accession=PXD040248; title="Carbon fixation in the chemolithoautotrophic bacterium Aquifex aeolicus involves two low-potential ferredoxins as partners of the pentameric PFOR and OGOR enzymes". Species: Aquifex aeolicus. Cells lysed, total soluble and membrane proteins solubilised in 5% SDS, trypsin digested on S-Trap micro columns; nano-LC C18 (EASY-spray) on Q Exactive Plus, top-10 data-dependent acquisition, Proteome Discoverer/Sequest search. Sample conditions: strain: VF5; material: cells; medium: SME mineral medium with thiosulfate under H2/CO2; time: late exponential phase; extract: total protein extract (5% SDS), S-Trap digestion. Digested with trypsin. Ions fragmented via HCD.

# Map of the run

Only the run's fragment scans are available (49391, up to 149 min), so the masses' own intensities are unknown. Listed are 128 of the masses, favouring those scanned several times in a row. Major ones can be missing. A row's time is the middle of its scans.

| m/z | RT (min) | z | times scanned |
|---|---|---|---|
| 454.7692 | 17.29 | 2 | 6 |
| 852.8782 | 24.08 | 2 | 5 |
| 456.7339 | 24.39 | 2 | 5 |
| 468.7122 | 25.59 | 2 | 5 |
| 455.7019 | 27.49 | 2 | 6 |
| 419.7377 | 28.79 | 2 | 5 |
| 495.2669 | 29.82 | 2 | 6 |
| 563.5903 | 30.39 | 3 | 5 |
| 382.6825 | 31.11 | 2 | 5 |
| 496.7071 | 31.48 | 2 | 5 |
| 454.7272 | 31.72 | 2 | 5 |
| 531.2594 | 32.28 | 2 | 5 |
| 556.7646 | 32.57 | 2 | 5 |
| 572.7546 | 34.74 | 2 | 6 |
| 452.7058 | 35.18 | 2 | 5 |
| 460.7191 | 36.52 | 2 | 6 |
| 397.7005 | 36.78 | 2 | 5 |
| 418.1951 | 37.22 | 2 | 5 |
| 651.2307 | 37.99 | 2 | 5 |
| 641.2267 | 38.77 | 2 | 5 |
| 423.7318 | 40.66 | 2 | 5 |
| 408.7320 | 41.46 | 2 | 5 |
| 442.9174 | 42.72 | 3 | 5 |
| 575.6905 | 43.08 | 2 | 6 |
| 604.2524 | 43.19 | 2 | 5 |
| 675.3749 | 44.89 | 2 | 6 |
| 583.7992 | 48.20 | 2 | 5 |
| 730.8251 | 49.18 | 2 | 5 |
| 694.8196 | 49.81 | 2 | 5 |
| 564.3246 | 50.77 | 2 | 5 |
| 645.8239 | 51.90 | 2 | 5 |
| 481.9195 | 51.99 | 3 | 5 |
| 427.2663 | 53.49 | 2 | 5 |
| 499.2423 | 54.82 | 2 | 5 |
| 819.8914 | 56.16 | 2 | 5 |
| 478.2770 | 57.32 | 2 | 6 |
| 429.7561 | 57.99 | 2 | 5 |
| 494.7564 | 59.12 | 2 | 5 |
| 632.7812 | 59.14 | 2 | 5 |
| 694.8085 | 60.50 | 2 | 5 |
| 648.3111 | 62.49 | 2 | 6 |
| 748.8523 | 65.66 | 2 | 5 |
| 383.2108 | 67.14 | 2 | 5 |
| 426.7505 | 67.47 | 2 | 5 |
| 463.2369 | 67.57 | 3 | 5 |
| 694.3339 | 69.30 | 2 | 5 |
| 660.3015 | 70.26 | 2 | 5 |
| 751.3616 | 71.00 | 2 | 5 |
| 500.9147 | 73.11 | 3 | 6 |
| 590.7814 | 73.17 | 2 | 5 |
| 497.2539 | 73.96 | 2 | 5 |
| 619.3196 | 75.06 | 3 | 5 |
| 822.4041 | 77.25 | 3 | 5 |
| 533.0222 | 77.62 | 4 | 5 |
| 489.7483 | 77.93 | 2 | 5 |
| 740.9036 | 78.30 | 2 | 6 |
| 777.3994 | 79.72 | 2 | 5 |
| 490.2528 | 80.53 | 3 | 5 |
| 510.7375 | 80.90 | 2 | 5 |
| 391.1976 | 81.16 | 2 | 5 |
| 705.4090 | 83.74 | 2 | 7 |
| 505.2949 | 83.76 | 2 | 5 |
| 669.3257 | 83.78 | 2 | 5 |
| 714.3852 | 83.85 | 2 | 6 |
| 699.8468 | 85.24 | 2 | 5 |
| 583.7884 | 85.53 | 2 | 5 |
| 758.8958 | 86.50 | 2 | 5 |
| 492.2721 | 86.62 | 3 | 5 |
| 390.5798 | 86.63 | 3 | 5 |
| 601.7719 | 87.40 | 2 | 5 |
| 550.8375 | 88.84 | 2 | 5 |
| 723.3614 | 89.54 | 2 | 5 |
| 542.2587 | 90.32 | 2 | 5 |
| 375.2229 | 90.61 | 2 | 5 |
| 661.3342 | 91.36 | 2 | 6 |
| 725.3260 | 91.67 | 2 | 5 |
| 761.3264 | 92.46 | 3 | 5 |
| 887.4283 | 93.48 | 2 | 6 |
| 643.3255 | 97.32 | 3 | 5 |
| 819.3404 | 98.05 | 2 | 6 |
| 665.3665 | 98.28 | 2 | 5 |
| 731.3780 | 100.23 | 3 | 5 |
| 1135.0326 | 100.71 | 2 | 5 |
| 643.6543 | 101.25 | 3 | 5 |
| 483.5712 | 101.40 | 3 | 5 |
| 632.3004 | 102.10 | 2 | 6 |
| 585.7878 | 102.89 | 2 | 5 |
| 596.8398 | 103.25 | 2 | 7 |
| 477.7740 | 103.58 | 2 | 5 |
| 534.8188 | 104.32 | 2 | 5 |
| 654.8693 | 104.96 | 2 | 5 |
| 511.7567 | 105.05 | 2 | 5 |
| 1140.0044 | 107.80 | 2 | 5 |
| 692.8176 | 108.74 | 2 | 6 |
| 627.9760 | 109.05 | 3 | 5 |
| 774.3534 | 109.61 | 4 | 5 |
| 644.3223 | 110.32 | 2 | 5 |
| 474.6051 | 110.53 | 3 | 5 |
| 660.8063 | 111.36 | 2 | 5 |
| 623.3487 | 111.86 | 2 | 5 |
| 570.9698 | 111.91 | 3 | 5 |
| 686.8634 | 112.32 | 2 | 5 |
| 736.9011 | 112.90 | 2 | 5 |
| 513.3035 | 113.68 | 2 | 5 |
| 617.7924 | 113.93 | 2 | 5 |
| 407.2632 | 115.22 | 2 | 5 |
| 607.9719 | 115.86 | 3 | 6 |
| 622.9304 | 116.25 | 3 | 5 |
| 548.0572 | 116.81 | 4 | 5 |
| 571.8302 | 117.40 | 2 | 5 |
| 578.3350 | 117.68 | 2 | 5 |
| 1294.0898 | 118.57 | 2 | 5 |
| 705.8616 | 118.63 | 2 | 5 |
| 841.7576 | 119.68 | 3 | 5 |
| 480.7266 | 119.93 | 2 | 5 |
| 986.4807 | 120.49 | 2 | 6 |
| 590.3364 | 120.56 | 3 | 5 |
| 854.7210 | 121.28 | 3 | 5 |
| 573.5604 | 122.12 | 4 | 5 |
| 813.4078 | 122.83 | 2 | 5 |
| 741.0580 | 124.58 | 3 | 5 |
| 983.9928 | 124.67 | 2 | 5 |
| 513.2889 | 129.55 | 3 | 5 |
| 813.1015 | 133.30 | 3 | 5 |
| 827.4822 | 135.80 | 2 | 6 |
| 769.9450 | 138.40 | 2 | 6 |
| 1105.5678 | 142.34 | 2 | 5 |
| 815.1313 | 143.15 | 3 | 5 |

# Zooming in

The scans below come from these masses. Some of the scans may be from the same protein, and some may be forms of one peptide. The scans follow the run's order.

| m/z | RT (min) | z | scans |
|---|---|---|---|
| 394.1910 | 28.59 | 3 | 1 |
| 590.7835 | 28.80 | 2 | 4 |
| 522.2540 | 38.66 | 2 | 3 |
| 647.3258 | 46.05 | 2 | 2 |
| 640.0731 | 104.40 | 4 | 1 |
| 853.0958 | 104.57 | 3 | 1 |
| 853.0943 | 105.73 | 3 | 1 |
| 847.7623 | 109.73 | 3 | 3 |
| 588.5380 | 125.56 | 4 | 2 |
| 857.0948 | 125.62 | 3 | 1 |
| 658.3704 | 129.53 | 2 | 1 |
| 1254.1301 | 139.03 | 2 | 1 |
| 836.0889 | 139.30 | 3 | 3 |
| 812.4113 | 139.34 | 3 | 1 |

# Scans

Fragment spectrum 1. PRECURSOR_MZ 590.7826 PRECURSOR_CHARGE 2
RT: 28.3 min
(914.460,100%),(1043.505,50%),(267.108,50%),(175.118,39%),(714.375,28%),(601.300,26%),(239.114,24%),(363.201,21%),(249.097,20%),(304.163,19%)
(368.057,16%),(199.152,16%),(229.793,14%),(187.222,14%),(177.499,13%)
Peptide: HEAELAPEER [99%]
Peak labels: 175.118: y1, 239.114: a2, 249.097: b2-H2O, 267.108: b2, 304.163: y2, 601.300: y5, 714.375: y6, 914.460: y8, 1043.505: y9

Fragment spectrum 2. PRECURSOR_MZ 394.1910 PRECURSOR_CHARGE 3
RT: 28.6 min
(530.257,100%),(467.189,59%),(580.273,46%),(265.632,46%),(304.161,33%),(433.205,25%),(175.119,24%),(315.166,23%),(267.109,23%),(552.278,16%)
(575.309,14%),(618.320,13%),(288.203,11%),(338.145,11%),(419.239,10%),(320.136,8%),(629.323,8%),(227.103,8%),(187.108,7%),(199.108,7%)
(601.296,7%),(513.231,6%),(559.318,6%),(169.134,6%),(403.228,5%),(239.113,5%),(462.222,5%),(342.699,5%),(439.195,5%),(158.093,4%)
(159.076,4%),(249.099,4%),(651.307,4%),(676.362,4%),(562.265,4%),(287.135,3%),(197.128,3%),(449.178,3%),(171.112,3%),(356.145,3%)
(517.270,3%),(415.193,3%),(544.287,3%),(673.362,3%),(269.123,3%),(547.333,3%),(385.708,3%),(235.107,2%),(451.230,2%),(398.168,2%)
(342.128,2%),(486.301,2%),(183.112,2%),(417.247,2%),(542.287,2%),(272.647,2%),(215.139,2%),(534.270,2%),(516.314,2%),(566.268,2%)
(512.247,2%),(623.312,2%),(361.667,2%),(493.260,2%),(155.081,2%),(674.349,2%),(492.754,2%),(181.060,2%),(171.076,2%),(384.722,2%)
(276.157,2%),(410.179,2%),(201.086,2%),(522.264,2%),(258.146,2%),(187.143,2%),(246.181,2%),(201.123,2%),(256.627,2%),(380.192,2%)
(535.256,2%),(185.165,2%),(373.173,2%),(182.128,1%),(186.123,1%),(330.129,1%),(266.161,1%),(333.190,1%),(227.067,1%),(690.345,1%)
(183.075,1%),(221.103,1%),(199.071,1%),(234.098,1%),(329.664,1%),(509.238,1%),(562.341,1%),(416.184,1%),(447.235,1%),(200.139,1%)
The same neutral mass as scan 1, in a different charge state and at about the same time. Shared peaks include that scan's b2, y1, y2 and y5.
Peptide: HEAELAPEER [99%]
Peak labels: 158.093: y1-NH3, 175.119: y1, 183.075: internal-EA-H2O, 199.108: internal-PE-CO, 201.086: internal-EA, 227.103: internal-PE, 234.098: b4++, 239.113: a2, 249.099: b2-H2O, 256.627: y4-H2O++, 265.632: y4++, 267.109: b2, 287.135: y2-NH3, 304.161: y2, 320.136: b3-H2O, 330.129: internal-EAE, 338.145: b3, 356.145: internal-PEE, 415.193: y3-H2O, 433.205: y3, 439.195: a4, 449.178: b4-H2O, 467.189: b4, 512.247: y4-H2O, 513.231: y4-NH3, 530.257: y4, 552.278: a5, 562.265: b5-H2O, 580.273: b5, 601.296: y5, 623.312: a6, 651.307: b6

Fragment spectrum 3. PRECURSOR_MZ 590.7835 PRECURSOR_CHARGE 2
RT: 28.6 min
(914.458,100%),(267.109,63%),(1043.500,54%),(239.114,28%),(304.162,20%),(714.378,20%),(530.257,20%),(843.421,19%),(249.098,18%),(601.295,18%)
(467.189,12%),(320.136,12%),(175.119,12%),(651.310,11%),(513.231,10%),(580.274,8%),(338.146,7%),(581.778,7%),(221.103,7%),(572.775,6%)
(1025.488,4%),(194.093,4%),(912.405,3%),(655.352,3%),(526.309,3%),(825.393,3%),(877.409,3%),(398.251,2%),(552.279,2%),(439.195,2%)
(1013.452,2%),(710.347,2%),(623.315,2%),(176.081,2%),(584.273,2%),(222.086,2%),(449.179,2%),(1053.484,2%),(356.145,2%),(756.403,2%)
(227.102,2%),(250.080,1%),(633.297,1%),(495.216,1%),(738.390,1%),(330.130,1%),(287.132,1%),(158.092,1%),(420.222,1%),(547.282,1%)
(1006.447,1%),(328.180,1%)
Same neutral mass as scan 2, at another charge and at about the same time. Shared peaks include scan 2's b3, b4, b5, b6, y1, y2, y4 and y5.
Peptide: HEAELAPEER [99%]
Peak labels: 158.092: y1-NH3, 175.119: y1, 227.102: internal-PE, 239.114: a2, 249.098: b2-H2O, 267.109: b2, 287.132: y2-NH3, 304.162: y2, 320.136: b3-H2O, 330.130: internal-EAE, 338.146: b3, 356.145: internal-PEE, 439.195: a4, 449.179: b4-H2O, 467.189: b4, 513.231: y4-NH3, 530.257: y4, 552.279: a5, 580.274: b5, 581.778: prec-H2O++, 584.273: y5-NH3, 601.295: y5, 623.315: a6, 633.297: b6-H2O, 651.310: b6, 714.378: y6, 843.421: y7, 877.409: b8, 914.458: y8, 1006.447: b9, 1025.488: y9-H2O, 1043.500: y9

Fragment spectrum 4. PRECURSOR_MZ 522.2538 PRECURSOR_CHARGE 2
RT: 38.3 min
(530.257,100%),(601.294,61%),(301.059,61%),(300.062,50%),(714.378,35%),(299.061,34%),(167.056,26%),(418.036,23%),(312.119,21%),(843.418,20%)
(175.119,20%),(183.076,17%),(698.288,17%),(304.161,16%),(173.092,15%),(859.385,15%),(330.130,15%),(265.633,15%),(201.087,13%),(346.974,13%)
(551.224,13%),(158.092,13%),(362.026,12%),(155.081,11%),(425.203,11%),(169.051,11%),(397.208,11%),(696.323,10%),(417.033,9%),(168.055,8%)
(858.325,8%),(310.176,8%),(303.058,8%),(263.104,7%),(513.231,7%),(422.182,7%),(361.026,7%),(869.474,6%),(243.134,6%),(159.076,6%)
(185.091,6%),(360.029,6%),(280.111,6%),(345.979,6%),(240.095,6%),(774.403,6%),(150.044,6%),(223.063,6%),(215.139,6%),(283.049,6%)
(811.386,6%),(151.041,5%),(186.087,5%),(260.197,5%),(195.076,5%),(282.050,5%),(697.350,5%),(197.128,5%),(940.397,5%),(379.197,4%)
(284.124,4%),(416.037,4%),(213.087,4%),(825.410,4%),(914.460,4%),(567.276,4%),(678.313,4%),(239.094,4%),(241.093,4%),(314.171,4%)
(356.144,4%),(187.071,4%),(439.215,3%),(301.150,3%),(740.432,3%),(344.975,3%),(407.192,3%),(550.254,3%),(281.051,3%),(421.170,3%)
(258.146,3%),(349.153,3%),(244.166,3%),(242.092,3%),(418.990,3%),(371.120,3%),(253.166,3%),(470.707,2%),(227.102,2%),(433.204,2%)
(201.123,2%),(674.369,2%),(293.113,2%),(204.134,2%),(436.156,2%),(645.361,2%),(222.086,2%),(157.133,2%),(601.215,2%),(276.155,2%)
Against scan 1, this peptide measures about 137.06 Da lighter. Shared peaks include scan 1's y1, y2, y5, y6 and y8.
Peptide: EAELAPEER [99%]
Peak labels: 158.092: y1-NH3, 173.092: a2, 175.119: y1, 183.076: b2-H2O, 201.087: b2, 215.139: internal-EL-CO, 227.102: internal-PE, 243.134: internal-EL, 265.633: y4++, 301.150: y5++, 304.161: y2, 312.119: b3-H2O, 314.171: internal-AEL, 330.130: b3, 356.144: internal-PEE, 425.203: b4-H2O, 433.204: y3, 513.231: y4-NH3, 530.257: y4, 601.294: y5, 697.350: y6-NH3, 714.378: y6, 825.410: y7-H2O, 843.418: y7, 914.460: y8

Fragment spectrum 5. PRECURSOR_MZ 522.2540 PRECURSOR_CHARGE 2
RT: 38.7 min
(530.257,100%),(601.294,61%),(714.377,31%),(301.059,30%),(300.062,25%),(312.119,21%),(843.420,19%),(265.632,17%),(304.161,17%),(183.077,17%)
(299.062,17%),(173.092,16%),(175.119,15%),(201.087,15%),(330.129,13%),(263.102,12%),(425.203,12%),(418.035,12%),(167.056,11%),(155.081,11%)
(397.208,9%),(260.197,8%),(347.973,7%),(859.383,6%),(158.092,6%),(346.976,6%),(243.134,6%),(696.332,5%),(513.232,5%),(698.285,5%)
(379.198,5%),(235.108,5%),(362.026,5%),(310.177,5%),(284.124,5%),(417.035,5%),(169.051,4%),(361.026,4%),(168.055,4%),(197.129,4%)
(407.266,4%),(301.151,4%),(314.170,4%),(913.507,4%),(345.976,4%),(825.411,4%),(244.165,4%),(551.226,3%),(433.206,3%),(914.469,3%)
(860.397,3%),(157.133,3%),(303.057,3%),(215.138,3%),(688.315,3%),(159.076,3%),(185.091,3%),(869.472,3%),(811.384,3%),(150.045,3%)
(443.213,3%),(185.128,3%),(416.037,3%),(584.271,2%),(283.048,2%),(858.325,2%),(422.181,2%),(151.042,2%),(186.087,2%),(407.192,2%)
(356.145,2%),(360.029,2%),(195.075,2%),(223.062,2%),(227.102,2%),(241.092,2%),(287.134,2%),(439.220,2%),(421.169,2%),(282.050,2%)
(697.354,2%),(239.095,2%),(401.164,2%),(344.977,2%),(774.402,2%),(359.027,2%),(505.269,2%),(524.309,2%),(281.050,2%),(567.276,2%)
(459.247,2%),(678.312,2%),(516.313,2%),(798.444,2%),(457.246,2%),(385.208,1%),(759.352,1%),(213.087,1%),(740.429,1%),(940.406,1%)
Same precursor as scan 4 and at about the same time. Shared peaks include scan 4's y2, y3, y4, y4++, y5, y5++, y6 and y7.
Peptide: EAELAPEER [99%]
Peak labels: 157.133: internal-LA-CO, 158.092: y1-NH3, 173.092: a2, 175.119: y1, 183.077: b2-H2O, 185.128: internal-LA, 201.087: b2, 215.138: internal-EL-CO, 227.102: internal-PE, 243.134: internal-EL, 265.632: y4++, 287.134: y2-NH3, 301.151: y5++, 304.161: y2, 312.119: b3-H2O, 314.170: internal-AEL, 330.129: b3, 356.145: internal-PEE, 385.208: internal-AELA, 425.203: b4-H2O, 433.206: y3, 443.213: b4, 513.232: y4-NH3, 530.257: y4, 584.271: y5-NH3, 601.294: y5, 697.354: y6-NH3, 714.377: y6, 825.411: y7-H2O, 843.420: y7

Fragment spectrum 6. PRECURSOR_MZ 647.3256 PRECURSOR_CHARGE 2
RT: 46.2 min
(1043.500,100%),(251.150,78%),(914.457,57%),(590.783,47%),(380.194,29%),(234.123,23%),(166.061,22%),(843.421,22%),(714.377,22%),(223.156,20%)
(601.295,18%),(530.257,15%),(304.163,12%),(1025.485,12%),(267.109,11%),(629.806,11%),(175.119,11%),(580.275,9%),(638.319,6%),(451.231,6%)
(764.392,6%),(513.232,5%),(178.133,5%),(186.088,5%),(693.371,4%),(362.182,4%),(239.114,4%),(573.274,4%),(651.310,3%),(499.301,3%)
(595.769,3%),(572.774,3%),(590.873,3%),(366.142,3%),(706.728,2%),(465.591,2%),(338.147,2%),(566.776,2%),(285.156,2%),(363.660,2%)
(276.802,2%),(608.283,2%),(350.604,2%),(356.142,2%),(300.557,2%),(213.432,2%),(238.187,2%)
Relative to scan 3, the neutral mass is about 113.08 Da heavier. Recurring here: that scan's y1, y2, y4, y5, y6, y7, y8 and y9. Moved by the same mass: that scan's b2 to 380.194 (b3 here), b3 to 451.231 (b4 here), b4 to 580.275 (b5 here), b6 to 764.392 (b7 here).
Peptide: LHEAELAPEER [99%]
Peak labels: 175.119: y1, 223.156: a2, 239.114: internal-HE-CO, 251.150: b2, 267.109: internal-HE, 304.163: y2, 338.147: internal-HEA, 362.182: b3-H2O, 380.194: b3, 451.231: b4, 513.232: y4-NH3, 530.257: y4, 580.275: b5, 590.783: y10++, 601.295: y5, 638.319: prec-H2O++, 714.377: y6, 764.392: b7, 843.421: y7, 914.457: y8, 1025.485: y9-H2O, 1043.500: y9

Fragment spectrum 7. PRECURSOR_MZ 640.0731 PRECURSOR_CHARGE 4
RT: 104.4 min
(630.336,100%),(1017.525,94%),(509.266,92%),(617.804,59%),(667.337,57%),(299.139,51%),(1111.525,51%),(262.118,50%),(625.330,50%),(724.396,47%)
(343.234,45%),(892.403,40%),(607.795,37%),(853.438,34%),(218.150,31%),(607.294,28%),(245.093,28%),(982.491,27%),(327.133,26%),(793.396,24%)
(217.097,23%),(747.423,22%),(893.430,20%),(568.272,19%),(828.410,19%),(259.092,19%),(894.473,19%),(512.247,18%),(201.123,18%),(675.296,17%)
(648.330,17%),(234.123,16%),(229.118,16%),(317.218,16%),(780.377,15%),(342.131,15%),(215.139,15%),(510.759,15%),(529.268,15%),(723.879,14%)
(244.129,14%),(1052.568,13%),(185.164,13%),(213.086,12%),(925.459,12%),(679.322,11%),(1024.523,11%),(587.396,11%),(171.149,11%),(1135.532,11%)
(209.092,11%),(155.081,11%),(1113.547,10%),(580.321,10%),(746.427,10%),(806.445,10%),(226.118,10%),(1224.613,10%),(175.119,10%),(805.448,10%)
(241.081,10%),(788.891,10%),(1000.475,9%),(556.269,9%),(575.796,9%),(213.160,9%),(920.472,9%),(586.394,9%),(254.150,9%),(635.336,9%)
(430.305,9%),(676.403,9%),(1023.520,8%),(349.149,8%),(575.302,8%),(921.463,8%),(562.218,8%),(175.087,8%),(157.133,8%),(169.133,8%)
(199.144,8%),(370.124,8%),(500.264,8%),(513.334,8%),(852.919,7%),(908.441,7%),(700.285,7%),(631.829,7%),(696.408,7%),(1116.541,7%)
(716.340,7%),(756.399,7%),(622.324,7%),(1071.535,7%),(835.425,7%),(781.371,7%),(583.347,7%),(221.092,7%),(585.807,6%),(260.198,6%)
Peptide: ERPEIVEEELVVDKPM(ox)SVEDAK [99%]
Peak labels: 201.123: y2-NH3, 218.150: y2, 510.759: y9++, 512.247: b4, 556.269: b9++, 568.272: y10++, 585.807: y11-CH4SO++, 617.804: y11++, 625.330: b5, 635.336: y12-CH4SO++, 648.330: y6, 667.337: y12++, 696.408: a6, 723.879: y13++, 724.396: b6, 828.410: y8-CH4SO, 835.425: b7-H2O, 852.919: y15++, 853.438: b7, 892.403: y8, 908.441: y16-H2O++, 982.491: b8, 1023.520: y18++, 1071.535: y10-CH4SO, 1111.525: b9, 1135.532: y10, 1224.613: b10

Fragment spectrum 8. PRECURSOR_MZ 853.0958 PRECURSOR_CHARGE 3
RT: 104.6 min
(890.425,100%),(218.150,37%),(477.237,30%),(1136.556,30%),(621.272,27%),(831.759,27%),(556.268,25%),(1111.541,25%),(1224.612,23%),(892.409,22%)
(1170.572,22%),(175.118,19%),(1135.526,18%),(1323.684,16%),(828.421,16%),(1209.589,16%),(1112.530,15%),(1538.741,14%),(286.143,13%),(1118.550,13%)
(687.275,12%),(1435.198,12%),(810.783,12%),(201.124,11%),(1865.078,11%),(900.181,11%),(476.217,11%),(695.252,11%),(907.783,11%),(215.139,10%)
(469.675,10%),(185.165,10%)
The same neutral mass as scan 7, at another charge and at about the same time. Shared peaks include that scan's b9, b9++, b10, y2, y8 and y10.
Peptide: ERPEIVEEELVVDKPM(ox)SVEDAK [90%]
Peak labels: 201.124: y2-NH3, 218.150: y2, 556.268: b9++, 831.759: prec-CH4SO+++, 892.409: y8, 1111.541: b9, 1135.526: y10, 1136.556: y20++, 1170.572: b20++, 1224.612: b10, 1323.684: b11

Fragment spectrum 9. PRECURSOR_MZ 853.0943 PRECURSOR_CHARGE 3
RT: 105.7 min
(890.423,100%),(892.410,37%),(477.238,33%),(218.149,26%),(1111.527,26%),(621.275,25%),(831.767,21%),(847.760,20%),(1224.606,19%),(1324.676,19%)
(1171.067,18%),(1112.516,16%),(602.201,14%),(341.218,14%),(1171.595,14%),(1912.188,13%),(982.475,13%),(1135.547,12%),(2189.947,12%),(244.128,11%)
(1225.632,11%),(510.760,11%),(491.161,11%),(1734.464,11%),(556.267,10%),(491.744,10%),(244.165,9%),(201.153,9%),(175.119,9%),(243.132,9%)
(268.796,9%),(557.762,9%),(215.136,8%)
The same neutral mass as scan 7, at another charge. Recurring here: that scan's b8, b9, b9++, b10, y2, y8, y9++ and y10.
Peptide: ERPEIVEEELVVDKPM(ox)SVEDAK [90%]
Peak labels: 218.149: y2, 491.744: b8++, 510.760: y9++, 556.267: b9++, 831.767: prec-CH4SO+++, 892.410: y8, 982.475: b8, 1111.527: b9, 1135.547: y10, 1224.606: b10

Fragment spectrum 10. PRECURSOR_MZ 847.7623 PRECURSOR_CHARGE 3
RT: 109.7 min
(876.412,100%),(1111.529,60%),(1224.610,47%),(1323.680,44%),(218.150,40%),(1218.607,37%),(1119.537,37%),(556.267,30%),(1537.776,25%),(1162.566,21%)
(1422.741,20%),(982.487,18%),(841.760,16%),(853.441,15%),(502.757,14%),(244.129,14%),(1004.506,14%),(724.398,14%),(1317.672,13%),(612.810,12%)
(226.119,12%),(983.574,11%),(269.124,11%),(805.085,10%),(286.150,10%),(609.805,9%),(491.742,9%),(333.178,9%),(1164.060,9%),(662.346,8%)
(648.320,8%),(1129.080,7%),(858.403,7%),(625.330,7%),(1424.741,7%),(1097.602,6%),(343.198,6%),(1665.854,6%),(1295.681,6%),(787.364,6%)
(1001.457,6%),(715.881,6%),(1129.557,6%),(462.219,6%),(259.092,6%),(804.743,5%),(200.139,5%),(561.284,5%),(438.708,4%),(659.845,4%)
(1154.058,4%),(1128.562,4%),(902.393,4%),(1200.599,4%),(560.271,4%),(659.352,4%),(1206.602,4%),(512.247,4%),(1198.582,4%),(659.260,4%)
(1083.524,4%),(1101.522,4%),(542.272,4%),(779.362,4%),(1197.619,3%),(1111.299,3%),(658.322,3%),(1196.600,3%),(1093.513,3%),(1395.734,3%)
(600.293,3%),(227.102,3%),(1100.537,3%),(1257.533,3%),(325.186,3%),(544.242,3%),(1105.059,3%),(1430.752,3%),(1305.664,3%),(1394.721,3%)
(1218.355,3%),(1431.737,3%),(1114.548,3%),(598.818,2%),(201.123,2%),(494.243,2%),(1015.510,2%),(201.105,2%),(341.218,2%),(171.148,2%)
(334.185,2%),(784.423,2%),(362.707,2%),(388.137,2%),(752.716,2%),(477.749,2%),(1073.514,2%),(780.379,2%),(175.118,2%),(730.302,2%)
Relative to scan 9, the neutral mass is about 16.00 Da lighter. Shared peaks include scan 9's b8, b8++, b9, b9++, b10 and y2. Moved by the same mass, divided by the ion's charge: scan 9's y8 to 876.412, y9++ to 502.757, y10 to 1119.537.
Peptide: ERPEIVEEELVVDKPMSVEDAK [98%]
Peak labels: 200.139: y2-H2O, 201.123: y2-NH3, 218.150: y2, 227.102: internal-PE, 244.129: internal-DK, 259.092: internal-EE, 269.124: b2-NH3, 286.150: b2, 333.178: y3, 343.198: internal-VDK, 362.707: b6++, 388.137: internal-EEE, 438.708: y8++, 462.219: y4, 491.742: b8++, 494.243: b4-H2O, 502.757: y9++, 512.247: b4, 544.242: internal-PMSVE, 556.267: b9++, 560.271: y10++, 561.284: y5, 609.805: y11++, 612.810: b10++, 625.330: b5, 648.320: y6, 662.346: b11++, 715.881: y13++, 724.398: b6, 752.716: y20+++, 779.362: y7, 804.743: y21+++, 841.760: prec-H2O+++, 853.441: b7, 858.403: y8-H2O, 876.412: y8, 982.487: b8, 1004.506: y9, 1015.510: y18++, 1083.524: a9, 1093.513: b9-H2O, 1101.522: y10-H2O, 1105.059: b19++, 1111.529: b9, 1119.537: y10, 1128.562: y20++, 1154.058: b20-NH3++, 1162.566: b20++, 1197.619: y21-H2O++, 1200.599: y11-H2O, 1218.607: y11, 1224.610: b10, 1295.681: a11, 1305.664: b11-H2O, 1317.672: y12, 1323.680: b11, 1422.741: b12, 1430.752: y13, 1537.776: b13, 1665.854: b14

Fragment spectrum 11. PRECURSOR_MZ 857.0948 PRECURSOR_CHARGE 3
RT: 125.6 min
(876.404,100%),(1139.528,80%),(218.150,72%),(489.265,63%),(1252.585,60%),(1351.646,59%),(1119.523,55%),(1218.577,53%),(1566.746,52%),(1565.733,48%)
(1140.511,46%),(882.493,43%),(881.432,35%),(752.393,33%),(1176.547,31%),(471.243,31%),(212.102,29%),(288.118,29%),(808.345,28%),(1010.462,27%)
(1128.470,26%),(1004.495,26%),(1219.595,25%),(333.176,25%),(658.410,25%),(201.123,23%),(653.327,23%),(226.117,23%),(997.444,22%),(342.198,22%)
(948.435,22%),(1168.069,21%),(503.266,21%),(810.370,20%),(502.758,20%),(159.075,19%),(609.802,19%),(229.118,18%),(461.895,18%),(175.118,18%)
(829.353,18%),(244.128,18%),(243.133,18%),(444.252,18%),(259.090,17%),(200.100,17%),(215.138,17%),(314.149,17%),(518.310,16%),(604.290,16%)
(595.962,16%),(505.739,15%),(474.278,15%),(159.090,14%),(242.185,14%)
Peptide: unassigned

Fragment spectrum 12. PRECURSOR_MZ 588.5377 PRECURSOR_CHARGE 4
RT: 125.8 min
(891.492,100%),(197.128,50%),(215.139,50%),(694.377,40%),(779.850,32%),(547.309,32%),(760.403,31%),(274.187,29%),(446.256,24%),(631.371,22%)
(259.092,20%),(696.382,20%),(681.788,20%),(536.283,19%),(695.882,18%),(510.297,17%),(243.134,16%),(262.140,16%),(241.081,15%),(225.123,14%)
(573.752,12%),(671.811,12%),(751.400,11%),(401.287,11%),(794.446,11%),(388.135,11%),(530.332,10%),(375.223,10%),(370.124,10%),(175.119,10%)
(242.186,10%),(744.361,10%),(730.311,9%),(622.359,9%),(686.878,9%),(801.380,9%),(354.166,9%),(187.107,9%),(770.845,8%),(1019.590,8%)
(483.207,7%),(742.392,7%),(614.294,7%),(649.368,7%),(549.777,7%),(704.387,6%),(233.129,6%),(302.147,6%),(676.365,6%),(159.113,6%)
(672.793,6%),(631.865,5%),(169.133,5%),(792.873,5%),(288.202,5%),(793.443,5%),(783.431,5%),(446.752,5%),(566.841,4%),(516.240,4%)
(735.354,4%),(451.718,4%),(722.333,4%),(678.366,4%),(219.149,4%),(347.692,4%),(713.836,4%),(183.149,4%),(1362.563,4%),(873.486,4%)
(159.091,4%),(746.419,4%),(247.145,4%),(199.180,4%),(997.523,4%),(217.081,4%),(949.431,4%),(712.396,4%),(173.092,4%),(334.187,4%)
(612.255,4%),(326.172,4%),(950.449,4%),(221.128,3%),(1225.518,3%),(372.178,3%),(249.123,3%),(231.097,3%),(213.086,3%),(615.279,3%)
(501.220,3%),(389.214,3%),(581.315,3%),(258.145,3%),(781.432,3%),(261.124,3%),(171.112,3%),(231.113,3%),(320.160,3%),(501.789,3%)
Peptide: VPHGAIHAWEEDTDVFTAIDK [99%]
Peak labels: 159.091: immonium W, 169.133: a2, 197.128: b2, 262.140: y2, 302.147: internal-FTA-H2O, 320.160: internal-FTA, 334.187: b3, 347.692: y6++, 375.223: y3, 446.256: y4, 547.309: y5, 549.777: b10++, 614.294: b11++, 671.811: b12++, 676.365: y6-H2O, 694.377: y6, 722.333: b13++, 770.845: b14-H2O++, 779.850: b14++, 783.431: b8, 793.443: y7

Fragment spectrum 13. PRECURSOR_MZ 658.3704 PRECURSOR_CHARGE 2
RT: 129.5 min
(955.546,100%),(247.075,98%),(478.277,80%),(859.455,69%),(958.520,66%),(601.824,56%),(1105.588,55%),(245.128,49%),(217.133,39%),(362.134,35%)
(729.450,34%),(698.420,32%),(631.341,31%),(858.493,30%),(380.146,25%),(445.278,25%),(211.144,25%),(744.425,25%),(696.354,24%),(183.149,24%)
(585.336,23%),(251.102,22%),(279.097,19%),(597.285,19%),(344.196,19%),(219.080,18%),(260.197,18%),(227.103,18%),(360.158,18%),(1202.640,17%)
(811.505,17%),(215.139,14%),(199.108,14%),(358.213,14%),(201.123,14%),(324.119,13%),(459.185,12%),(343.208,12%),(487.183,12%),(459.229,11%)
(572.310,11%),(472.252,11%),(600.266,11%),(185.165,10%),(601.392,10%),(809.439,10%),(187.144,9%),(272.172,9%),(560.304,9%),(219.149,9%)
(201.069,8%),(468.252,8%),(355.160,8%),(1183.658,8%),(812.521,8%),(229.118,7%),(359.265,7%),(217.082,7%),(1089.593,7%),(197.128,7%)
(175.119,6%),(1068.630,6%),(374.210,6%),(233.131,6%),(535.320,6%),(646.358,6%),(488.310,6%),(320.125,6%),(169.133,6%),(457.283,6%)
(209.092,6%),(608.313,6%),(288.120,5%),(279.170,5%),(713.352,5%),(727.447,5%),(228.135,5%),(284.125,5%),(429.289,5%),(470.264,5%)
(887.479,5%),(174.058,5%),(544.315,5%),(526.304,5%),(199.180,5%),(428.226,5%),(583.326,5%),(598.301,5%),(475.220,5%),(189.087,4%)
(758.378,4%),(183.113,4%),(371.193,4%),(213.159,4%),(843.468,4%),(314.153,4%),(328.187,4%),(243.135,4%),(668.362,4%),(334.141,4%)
Peptide: IPFVDIADGQLK [90%]
Peak labels: 183.149: a2, 211.144: b2, 260.197: y2, 328.187: internal-VDI, 344.196: internal-PFV, 358.213: b3, 429.289: a4, 445.278: y4, 457.283: b4, 544.315: a5, 560.304: y5, 572.310: b5, 601.824: y11++, 631.341: y6, 744.425: y7, 859.455: y8, 958.520: y9, 1105.588: y10, 1202.640: y11

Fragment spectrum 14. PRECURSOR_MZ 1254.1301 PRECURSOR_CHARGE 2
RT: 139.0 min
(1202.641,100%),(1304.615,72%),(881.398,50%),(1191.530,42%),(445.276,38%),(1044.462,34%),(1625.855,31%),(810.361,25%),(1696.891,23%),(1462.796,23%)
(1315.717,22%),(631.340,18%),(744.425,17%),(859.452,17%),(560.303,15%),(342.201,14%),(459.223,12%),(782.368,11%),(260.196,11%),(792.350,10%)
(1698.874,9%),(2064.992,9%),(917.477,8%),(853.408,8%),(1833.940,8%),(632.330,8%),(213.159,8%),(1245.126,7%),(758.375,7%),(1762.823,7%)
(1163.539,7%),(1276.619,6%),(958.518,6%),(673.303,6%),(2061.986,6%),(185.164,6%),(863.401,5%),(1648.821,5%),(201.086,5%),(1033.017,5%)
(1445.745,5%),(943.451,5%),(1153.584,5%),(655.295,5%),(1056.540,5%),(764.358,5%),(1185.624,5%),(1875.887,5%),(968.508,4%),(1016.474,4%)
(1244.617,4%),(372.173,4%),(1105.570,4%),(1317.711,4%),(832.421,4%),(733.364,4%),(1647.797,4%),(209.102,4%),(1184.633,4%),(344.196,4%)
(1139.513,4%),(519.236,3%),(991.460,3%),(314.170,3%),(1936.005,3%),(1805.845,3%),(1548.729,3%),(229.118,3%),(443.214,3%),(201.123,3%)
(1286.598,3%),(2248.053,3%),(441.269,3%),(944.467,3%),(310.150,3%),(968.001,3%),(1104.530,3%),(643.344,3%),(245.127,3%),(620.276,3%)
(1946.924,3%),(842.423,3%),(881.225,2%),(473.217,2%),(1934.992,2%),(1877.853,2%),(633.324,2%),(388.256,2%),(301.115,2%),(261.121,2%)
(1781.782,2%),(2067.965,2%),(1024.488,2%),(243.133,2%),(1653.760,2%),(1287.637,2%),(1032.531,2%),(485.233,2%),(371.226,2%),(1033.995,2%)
Peptide: AELEETHAYFIPFVDIADGQLK picked at isotope +1 [99%]
Peak labels: 201.086: b2, 201.123: internal-DI-CO, 209.102: internal-HA, 229.118: internal-DI, 243.133: internal-EL, 245.127: internal-PF, 260.196: y2, 301.115: internal-DGQ, 310.150: internal-THA, 314.170: b3, 344.196: internal-PFV, 371.226: y3-NH3, 372.173: internal-ELE, 388.256: y3, 443.214: b4, 445.276: y4, 459.223: internal-PFVD, 473.217: internal-THAY, 519.236: internal-HAYF, 560.303: y5, 631.340: y6, 643.344: internal-PFVDIA, 655.295: b6-H2O, 673.303: b6, 744.425: y7, 782.368: a7, 792.350: b7-H2O, 810.361: b7, 842.423: y8-NH3, 853.408: a8, 859.452: y8, 881.398: b8, 917.477: y16++, 958.518: y9, 968.001: y17++, 968.508: y17++ M+1, 1016.474: a9, 1032.531: y18++, 1044.462: b9, 1153.584: y20++, 1163.539: a10, 1184.633: y11-H2O, 1185.624: y11-NH3, 1191.530: b10, 1202.641: y11, 1244.617: prec-H2O++, 1245.126: prec-NH3++, 1276.619: a11, 1286.598: b11-H2O, 1304.615: b11, 1315.717: y12, 1462.796: y13, 1548.729: b13, 1625.855: y14, 1647.797: b14, 1696.891: y15, 1762.823: b15, 1833.940: y16, 1934.992: y17, 1936.005: y17 M+1, 2061.986: b18

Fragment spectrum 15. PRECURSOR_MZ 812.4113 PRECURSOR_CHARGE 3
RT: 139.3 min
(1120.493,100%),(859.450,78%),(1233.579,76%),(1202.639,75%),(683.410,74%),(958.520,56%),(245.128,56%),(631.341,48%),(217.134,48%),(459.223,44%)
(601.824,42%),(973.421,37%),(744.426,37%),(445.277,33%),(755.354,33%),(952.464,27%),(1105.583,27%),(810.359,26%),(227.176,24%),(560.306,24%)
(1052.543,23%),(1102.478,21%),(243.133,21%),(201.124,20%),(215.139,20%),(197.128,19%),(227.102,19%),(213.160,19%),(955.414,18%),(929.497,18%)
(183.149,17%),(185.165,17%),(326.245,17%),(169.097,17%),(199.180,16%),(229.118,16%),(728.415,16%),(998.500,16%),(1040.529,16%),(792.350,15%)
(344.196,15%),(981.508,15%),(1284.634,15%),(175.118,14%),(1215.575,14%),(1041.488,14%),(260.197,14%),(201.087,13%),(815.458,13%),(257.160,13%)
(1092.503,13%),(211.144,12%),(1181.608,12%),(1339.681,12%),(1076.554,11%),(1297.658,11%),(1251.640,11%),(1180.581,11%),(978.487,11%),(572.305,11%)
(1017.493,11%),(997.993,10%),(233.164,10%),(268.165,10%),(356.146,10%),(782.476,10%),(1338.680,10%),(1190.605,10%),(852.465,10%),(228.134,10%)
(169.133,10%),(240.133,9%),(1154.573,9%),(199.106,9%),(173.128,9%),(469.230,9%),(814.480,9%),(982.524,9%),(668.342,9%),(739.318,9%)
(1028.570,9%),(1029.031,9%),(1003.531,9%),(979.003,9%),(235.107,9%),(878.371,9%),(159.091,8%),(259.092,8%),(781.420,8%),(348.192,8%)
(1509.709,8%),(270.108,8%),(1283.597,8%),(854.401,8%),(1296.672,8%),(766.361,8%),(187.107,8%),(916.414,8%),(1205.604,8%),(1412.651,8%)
Relative to scan 13, the neutral mass is about 1119.49 Da heavier. Shared peaks include that scan's y5, y6, y7, y8, y9, y10, y11 and y11++.
Peptide: ELEETHAYFIPFVDIADGQLK [99%]
Peak labels: 183.149: internal-IP-CO, 201.124: internal-DI-CO, 211.144: internal-IP, 215.139: a2, 217.134: internal-PF-CO, 229.118: internal-DI, 235.107: internal-AY, 243.133: b2, 245.128: internal-PF, 259.092: internal-EE, 260.197: y2, 344.196: internal-PFV, 445.277: y4, 459.223: internal-PFVD, 560.306: y5, 572.305: internal-PFVDI, 601.824: y11++, 631.341: y6, 739.318: b6, 744.426: y7, 792.350: b7-H2O, 810.359: b7, 859.450: y8, 955.414: b8-H2O, 958.520: y9, 973.421: b8, 1092.503: a9, 1102.478: b9-H2O, 1105.583: y10, 1120.493: b9, 1202.639: y11, 1215.575: b10-H2O, 1233.579: b10

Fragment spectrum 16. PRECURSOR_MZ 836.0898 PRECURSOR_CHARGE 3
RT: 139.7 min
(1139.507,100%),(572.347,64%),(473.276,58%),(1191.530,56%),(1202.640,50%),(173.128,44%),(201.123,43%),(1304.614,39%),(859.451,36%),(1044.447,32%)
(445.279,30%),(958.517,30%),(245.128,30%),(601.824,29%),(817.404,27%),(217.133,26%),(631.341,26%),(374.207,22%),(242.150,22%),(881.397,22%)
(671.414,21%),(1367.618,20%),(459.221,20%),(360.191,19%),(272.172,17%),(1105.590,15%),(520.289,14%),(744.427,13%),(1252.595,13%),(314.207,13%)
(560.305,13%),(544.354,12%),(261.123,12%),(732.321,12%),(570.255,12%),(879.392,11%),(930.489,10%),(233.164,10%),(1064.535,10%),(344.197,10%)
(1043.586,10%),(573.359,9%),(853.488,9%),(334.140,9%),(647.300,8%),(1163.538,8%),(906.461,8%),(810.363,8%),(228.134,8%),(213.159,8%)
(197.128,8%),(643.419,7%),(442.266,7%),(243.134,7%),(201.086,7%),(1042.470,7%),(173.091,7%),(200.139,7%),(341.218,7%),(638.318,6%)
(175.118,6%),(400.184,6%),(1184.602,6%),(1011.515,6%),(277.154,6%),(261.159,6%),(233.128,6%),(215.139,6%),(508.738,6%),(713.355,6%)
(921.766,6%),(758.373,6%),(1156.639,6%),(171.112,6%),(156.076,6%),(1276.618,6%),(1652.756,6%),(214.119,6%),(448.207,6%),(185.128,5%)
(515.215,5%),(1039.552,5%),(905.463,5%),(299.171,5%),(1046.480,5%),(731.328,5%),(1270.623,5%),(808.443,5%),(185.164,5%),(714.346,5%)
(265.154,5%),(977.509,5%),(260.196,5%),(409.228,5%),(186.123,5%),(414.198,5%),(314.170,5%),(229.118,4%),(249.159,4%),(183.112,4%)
Relative to scan 15, this peptide measures about 71.04 Da heavier. Recurring here: scan 15's y5, y6, y7, y8, y9, y10, y11 and y11++. Moved by the same mass: that scan's b2 to 314.170 (b3 here), b6 to 810.363 (b7 here), b7 to 881.397 (b8 here), b9 to 1191.530 (b10 here), b10 to 1304.614 (b11 here).
Peptide: AELEETHAYFIPFVDIADGQLK [99%]
Peak labels: 173.091: a2, 201.086: b2, 260.196: y2, 299.171: internal-GQL, 314.170: b3, 344.197: internal-PFV, 414.198: internal-DGQL, 445.279: y4, 459.221: internal-PFVD, 560.305: y5, 601.824: y11++, 631.341: y6, 744.427: y7, 810.363: b7, 859.451: y8, 881.397: b8, 958.517: y9, 1105.590: y10, 1163.538: a10, 1191.530: b10, 1202.640: y11, 1276.618: a11, 1304.614: b11

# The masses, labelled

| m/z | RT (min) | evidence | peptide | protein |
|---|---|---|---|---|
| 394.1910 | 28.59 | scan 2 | HEAELAPEER | hpf |
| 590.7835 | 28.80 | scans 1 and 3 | HEAELAPEER | hpf |
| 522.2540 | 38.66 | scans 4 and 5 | EAELAPEER | hpf |
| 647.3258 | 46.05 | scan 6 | LHEAELAPEER | hpf |
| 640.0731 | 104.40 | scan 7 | ERPEIVEEELVVDKPM(ox)SVEDAK | hpf |
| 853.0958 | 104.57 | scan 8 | ERPEIVEEELVVDKPM(ox)SVEDAK | hpf |
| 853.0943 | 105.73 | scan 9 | ERPEIVEEELVVDKPM(ox)SVEDAK | hpf |
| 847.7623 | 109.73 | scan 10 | ERPEIVEEELVVDKPMSVEDAK | hpf |
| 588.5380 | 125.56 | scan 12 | VPHGAIHAWEEDTDVFTAIDK | hpf |
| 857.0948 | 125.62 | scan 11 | unknown | - |
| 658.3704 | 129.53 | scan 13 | IPFVDIADGQLK | hpf |
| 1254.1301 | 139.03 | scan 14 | AELEETHAYFIPFVDIADGQLK picked at isotope +1 | hpf |
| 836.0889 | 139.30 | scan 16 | AELEETHAYFIPFVDIADGQLK | hpf |
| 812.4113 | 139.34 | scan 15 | ELEETHAYFIPFVDIADGQLK | hpf |

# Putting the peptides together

- Scans 1, 2, 3, 4, 5, 6, 7, 8, 9, 10, 12, 13, 14, 15 and 16: 8 peptides of Ribosome hibernation promoting factor (hpf, O67537). These scans cover residues 94-114 and 144-198 of its 218 residues.